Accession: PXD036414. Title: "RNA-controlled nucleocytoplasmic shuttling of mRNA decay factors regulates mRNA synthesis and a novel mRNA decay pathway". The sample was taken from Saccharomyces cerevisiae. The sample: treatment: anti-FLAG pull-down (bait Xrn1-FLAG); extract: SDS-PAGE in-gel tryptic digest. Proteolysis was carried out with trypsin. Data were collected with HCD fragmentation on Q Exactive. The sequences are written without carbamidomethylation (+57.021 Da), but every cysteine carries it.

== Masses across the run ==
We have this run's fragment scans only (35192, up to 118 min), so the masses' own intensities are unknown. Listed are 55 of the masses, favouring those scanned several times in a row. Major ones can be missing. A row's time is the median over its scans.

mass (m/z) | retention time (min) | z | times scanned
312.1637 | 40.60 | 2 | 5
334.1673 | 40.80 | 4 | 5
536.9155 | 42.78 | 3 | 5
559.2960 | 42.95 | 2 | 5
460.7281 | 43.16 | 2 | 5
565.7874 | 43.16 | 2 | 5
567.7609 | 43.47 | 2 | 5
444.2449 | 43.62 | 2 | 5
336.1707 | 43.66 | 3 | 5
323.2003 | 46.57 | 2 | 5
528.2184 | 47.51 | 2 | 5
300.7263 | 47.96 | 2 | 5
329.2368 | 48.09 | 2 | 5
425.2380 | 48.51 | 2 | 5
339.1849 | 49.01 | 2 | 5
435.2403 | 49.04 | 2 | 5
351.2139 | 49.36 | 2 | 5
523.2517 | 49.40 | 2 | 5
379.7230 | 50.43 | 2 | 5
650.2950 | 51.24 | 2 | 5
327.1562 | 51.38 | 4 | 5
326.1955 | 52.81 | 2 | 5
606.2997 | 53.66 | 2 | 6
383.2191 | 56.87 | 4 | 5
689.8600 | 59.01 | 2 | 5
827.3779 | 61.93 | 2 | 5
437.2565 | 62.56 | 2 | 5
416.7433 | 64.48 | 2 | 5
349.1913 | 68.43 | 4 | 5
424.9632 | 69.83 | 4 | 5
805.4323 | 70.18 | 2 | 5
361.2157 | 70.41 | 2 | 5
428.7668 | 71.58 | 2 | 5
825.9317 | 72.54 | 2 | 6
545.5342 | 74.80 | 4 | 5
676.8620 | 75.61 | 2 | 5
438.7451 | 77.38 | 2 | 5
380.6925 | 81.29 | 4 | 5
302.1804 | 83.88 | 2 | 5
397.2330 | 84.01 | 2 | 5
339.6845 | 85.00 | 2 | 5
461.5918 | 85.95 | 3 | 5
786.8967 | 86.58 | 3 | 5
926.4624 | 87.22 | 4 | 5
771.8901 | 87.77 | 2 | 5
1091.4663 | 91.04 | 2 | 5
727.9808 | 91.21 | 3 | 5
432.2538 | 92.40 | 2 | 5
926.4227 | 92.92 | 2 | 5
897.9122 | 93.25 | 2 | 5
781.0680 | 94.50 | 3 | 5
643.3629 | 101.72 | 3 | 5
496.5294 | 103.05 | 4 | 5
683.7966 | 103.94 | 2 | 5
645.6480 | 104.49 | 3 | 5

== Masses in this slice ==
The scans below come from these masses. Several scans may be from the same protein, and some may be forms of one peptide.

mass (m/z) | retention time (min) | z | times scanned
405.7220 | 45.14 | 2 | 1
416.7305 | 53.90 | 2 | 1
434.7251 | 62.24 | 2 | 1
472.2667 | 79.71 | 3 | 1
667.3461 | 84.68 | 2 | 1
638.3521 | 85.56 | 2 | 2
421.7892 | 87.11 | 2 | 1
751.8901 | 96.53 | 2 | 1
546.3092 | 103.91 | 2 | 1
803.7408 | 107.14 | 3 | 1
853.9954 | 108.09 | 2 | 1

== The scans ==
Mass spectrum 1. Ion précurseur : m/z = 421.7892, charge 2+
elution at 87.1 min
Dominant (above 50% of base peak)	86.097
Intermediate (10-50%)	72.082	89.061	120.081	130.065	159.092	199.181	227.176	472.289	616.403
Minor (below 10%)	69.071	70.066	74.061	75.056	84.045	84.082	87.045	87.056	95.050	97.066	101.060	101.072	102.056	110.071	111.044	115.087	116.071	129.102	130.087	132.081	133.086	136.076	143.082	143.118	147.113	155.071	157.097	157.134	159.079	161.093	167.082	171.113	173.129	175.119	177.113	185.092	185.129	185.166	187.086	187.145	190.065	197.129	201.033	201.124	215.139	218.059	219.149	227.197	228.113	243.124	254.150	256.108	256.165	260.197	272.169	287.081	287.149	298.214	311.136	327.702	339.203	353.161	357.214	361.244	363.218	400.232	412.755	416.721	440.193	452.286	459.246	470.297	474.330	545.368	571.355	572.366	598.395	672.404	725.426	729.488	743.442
Peak labels: 147.113 (y1), 260.197 (y2), 361.244 (y3), 474.330 (y4), 545.368 (y5), 616.403 (y6), 729.488 (y7), 227.176 (b2), 298.214 (b3), 129.102 (y1-H2O), 130.087 (y1-NH3), 598.395 (y6-H2O), 199.181 (a2), 115.087 (AA-CO internal), 143.082 (AA internal), 157.134 (LA-CO internal), 185.129 (LA internal), 187.145 (LT-CO internal), 197.129 (LT-H2O internal), 215.139 (LT internal), 256.165 (LAA internal), 357.214 (AALT internal), 74.061 (imm T), 84.082 (imm K-NH3), 86.097 (imm L/I)
Proposed peptides:
- ILAALTLK (near certain, 99%)

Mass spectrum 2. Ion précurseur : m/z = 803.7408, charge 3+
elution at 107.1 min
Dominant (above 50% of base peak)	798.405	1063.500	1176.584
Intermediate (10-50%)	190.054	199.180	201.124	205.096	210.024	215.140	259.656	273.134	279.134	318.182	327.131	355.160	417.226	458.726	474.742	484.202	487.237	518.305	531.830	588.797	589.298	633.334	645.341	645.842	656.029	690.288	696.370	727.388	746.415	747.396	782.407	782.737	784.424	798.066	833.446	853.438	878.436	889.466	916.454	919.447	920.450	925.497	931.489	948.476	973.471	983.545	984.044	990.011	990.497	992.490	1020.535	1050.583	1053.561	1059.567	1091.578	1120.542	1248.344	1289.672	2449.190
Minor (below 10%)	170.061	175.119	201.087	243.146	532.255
Peak labels: 175.119 (y1), 518.305 (y4), 259.656 (y4^2+), 633.334 (y5), 746.415 (y6), 833.446 (y7), 417.226 (y7^2+), 948.476 (y8), 474.742 (y8^2+), 1063.500 (y9), 532.255 (y9^2+), 1176.584 (y10), 588.797 (y10^2+), 1289.672 (y11), 645.341 (y11^2+), 1053.561 (y18^2+), 190.054 (b1), 690.288 (b5), 916.454 (b7), 458.726 (b7^2+), 973.471 (b8), 487.237 (b8^2+), 1120.542 (b9), 782.407 (p-CH4SO^3+), 798.066 (p-NH3^3+), 201.124 (SI internal), 205.096 (GF internal), 243.146 (NK internal), 318.182 (LGF internal), 589.298 (y10^2+ M+1), 645.842 (y11^2+ M+1), 782.737 (p-CH4SO^3+ M+1), 798.405 (p-NH3^3+ M+1)
Proposed peptides:
- [Acetyl]-M[Oxidation]NKEELLGFLLDDSIDSQKR (near certain, 99%)

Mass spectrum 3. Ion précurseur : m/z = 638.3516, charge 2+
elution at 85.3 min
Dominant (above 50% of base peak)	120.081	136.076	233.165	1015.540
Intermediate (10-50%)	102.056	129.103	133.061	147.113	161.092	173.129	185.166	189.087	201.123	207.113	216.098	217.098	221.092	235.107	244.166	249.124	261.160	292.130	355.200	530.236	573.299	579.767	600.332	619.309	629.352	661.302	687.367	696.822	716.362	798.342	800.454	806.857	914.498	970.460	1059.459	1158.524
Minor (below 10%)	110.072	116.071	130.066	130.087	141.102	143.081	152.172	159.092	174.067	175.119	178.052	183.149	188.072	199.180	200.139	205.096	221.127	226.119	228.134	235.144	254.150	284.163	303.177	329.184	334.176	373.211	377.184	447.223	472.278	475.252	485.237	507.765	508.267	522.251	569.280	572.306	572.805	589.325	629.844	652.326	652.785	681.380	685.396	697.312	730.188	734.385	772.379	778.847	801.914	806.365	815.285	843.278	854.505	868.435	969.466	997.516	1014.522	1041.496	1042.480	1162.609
Peak labels: 147.113 (y1), 244.166 (y2), 373.211 (y3), 472.278 (y4), 600.332 (y5), 687.367 (y6), 800.454 (y7), 914.498 (y8), 1015.540 (y9), 508.267 (y9^2+), 1162.609 (y10), 261.160 (b2), 589.325 (b5), 129.103 (y1-H2O), 130.087 (y1-NH3), 355.200 (y3-H2O), 997.516 (y9-H2O), 572.805 (y10-H2O^2+), 573.299 (y10-NH3^2+), 572.306 (b5-NH3), 1014.522 (b9-H2O), 233.165 (a2), 629.352 (p-H2O^2+), 629.844 (p-NH3^2+), 173.129 (LS-CO internal), 200.139 (NL-CO internal), 201.123 (LS internal), 216.098 (TN internal), 221.127 (FT-CO internal), 228.134 (NL internal), 249.124 (FT internal), 329.184 (TNL internal), 102.056 (imm E), 120.081 (imm F)
Proposed peptides:
- LFTNLSQVEPK (near certain, 99%)

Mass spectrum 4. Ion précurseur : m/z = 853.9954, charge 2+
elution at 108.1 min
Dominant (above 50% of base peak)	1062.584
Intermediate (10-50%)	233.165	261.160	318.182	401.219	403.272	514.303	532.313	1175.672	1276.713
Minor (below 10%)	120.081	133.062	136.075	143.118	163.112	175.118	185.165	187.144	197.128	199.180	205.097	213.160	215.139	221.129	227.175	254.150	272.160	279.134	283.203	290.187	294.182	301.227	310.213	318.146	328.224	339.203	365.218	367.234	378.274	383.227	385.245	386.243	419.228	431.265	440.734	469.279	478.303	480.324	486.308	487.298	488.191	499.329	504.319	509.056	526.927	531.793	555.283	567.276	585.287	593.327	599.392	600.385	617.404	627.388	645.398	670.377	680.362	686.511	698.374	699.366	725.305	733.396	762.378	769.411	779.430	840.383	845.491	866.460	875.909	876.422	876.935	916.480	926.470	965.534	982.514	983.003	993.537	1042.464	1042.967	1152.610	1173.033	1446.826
Peak labels: 294.182 (y2), 365.218 (y3), 478.303 (y4), 593.327 (y5), 680.362 (y6), 779.430 (y7), 866.460 (y8), 965.534 (y9), 1062.584 (y10), 531.793 (y10^2+), 1175.672 (y11), 1276.713 (y12), 1446.826 (y14), 261.160 (b2), 318.182 (b3), 431.265 (b4), 532.313 (b5), 645.398 (b6), 514.303 (b5-H2O), 627.388 (b6-H2O), 233.165 (a2), 290.187 (a3), 403.272 (a4), 504.319 (a5), 617.404 (a6), 187.144 (IT-CO internal), 197.128 (PV internal), 205.097 (FG internal), 215.139 (IT internal), 254.150 (GIT-H2O internal), 272.160 (GIT internal), 310.213 (IPV internal), 328.224 (ITI internal), 383.227 (PVSV internal), 385.245 (GITI internal), 419.228 (FGIT internal), 585.287 (PVSVSD internal), 120.081 (imm F)
Proposed peptides:
- IFGITIPVSVSDIAFK (near certain, 99%)

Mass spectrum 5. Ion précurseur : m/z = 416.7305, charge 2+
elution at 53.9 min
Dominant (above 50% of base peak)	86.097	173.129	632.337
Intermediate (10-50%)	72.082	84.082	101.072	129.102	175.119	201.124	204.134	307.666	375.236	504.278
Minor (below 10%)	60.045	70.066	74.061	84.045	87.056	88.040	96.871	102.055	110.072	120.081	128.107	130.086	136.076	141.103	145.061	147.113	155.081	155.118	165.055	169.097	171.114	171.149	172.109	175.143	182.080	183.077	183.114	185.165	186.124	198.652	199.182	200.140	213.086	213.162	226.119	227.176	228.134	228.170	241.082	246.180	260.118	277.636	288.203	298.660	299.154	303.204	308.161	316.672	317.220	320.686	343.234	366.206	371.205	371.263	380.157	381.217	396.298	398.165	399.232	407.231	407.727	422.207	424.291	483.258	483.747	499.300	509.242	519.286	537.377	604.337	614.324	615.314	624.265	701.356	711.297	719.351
Peak labels: 175.119 (y1), 288.203 (y2), 375.236 (y3), 504.278 (y4), 632.337 (y5), 316.672 (y5^2+), 366.206 (y6^2+), 201.124 (b2), 614.324 (y5-H2O), 615.314 (y5-NH3), 307.666 (y5-H2O^2+), 308.161 (y5-NH3^2+), 183.114 (b2-H2O), 74.061 (a1), 173.129 (a2), 407.727 (p-H2O^2+), 200.140 (VQ-CO internal), 228.134 (VQ internal), 60.045 (imm S), 72.082 (imm V), 84.045 (imm E-H2O), 86.097 (imm L/I), 101.072 (imm Q), 102.055 (imm E)
Proposed peptides:
- TVQESLR (near certain, 99%)

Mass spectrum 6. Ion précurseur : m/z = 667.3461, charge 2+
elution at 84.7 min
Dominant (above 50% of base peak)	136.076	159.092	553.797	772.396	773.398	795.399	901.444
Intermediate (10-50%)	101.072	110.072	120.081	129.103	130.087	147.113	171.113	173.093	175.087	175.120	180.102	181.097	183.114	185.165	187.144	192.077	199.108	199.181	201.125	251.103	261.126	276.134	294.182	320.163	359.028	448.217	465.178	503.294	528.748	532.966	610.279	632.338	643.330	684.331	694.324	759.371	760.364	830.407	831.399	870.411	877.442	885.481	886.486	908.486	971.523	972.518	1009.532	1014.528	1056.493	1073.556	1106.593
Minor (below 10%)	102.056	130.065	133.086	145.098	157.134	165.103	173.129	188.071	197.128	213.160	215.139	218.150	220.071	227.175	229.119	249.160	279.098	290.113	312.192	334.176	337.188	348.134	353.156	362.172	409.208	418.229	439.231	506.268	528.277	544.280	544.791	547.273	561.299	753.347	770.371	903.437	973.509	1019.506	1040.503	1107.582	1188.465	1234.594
Peak labels: 147.113 (y1), 544.280 (y4), 759.371 (y6), 830.407 (y7), 901.444 (y8), 1014.528 (y9), 1234.594 (y11), 320.163 (b3), 877.442 (b9), 130.087 (y1-NH3), 772.396 (b8-H2O), 773.398 (b8-NH3), 129.103 (a2), 334.176 (GYL internal), 101.072 (imm Q), 120.081 (imm F), 136.076 (imm Y)
Proposed peptides:
- VGYLAASQSFYK (near certain, 98%)

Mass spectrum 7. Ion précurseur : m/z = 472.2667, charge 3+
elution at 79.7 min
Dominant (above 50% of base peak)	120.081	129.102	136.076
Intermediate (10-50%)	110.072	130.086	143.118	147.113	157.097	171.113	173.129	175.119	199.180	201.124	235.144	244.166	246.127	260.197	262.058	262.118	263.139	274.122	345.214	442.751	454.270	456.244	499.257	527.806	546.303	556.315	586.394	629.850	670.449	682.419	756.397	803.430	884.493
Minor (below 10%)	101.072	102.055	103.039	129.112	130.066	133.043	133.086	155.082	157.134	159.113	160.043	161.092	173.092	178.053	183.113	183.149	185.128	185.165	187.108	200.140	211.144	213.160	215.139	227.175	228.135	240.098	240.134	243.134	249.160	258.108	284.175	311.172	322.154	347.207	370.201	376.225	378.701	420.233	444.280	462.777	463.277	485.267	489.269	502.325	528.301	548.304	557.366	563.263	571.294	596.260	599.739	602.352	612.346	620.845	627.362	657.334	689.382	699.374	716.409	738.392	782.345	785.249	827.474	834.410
Peak labels: no assignments
Proposed peptides: no reliable match

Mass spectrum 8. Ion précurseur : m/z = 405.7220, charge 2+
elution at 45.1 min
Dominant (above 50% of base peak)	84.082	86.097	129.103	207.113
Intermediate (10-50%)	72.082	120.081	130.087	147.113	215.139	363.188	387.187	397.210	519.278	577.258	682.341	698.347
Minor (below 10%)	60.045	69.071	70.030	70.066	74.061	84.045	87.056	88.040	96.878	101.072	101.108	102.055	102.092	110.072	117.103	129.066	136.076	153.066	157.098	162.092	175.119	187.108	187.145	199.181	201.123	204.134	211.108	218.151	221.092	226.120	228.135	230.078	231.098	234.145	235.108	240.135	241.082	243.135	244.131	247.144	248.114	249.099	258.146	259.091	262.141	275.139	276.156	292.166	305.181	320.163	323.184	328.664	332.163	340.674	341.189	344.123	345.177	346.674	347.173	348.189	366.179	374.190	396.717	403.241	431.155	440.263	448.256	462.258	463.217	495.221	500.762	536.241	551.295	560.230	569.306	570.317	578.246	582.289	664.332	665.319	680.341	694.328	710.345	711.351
Peak labels: 147.113 (y1), 262.141 (y2), 363.188 (y3), 462.258 (y4), 519.278 (y5), 682.341 (y6), 292.166 (b2), 448.256 (b4), 664.332 (b6), 129.103 (y1-H2O), 130.087 (y1-NH3), 244.131 (y2-H2O), 345.177 (y3-H2O), 665.319 (y6-NH3), 275.139 (b2-NH3), 332.163 (b3-NH3), 101.108 (a1), 396.717 (p-H2O^2+), 397.210 (p-NH3^2+), 240.135 (GVT-H2O internal), 258.146 (GVT internal), 320.163 (YGV internal), 72.082 (imm V), 74.061 (imm T), 84.082 (imm K-NH3), 88.040 (imm D), 136.076 (imm Y)
Proposed peptides:
- KYGVTDK (near certain, 99%)

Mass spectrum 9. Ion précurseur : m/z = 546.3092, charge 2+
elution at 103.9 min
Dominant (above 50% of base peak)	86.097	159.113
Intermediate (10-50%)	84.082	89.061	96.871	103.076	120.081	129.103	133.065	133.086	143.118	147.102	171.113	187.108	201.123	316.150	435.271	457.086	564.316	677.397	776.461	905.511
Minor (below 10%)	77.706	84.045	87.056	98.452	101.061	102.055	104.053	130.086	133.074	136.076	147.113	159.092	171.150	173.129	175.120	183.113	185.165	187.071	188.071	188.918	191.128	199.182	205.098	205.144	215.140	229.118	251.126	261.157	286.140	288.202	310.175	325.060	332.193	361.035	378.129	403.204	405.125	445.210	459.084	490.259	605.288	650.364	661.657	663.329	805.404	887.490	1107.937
Peak labels: 175.120 (y1), 288.202 (y2), 435.271 (y3), 564.316 (y4), 677.397 (y5), 776.461 (y6), 905.511 (y7), 187.108 (b2), 316.150 (b3), 887.490 (y7-H2O), 159.113 (a2), 201.123 (VE-CO internal), 229.118 (VE internal), 261.157 (FL internal), 84.045 (imm E-H2O), 86.097 (imm L/I), 102.055 (imm E), 120.081 (imm F)
Proposed peptides:
- SVEVLEFLR (near certain, 99%)

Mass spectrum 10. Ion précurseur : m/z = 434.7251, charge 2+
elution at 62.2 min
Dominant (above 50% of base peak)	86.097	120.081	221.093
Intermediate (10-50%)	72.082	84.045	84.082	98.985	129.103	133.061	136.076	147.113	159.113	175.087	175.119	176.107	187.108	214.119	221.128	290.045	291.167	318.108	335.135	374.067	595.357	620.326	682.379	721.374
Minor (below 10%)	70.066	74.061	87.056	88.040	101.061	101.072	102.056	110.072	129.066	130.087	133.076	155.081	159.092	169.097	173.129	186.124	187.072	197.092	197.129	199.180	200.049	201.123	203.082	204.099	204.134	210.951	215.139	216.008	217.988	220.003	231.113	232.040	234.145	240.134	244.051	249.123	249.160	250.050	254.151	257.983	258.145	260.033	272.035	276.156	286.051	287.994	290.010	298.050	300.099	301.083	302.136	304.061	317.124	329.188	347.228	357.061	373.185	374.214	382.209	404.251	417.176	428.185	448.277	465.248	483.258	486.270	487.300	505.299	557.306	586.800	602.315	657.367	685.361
Peak labels: 147.113 (y1), 204.134 (y2), 291.167 (y3), 404.251 (y4), 505.299 (y5), 620.326 (y6), 721.374 (y7), 249.123 (b2), 129.103 (y1-H2O), 130.087 (y1-NH3), 186.124 (y2-H2O), 187.108 (y2-NH3), 602.315 (y6-H2O), 231.113 (b2-H2O), 221.128 (a2), 240.134 (LSG-H2O internal), 258.145 (LSG internal), 74.061 (imm T), 84.082 (imm K-NH3), 86.097 (imm L/I), 88.040 (imm D), 120.081 (imm F)
Proposed peptides:
- FTDTLSGK (near certain, 99%)

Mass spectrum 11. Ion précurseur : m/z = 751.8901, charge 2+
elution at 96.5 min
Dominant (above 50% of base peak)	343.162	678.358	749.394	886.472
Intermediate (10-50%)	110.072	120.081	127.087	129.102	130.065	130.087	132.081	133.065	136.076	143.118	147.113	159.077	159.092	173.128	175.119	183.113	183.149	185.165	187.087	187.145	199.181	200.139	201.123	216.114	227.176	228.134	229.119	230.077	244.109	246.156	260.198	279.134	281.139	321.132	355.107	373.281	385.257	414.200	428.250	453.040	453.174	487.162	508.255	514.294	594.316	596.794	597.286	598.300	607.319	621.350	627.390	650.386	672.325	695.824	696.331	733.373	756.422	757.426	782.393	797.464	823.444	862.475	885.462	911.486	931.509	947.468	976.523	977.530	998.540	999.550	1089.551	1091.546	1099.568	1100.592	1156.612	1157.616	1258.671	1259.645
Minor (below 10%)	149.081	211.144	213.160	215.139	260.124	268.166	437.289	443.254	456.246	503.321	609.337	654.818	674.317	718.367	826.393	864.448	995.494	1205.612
Peak labels: no assignments
Proposed peptides: unassigned

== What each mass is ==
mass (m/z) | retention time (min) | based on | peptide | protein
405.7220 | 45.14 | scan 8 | KYGVTDK | PGK1
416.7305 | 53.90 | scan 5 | TVQESLR | MNN5
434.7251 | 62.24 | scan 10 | FTDTLSGK | MNN5
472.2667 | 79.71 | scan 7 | unknown | -
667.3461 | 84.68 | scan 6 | VGYLAASQSFYK | APL5
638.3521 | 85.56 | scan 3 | LFTNLSQVEPK | APL5
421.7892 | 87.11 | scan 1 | ILAALTLK | KAP95
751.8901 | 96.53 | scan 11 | unknown | -
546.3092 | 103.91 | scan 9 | SVEVLEFLR | APL5
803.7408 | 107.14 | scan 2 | [Acetyl]-M[Oxidation]NKEELLGFLLDDSIDSQKR | YKL023W
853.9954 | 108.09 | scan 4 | IFGITIPVSVSDIAFK | TCB1

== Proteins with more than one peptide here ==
- Scans 3, 6 and 9: 3 peptides of AP-3 complex subunit delta (APL5, Q08951). These scans cover residues 105-116, 259-269 and 600-608 of its 932 residues.
- Scans 5 and 10: 2 peptides of Alpha-1,2-mannosyltransferase MNN5 (MNN5, P46982). These scans cover residues 115-121 and 127-134 of its 586 residues.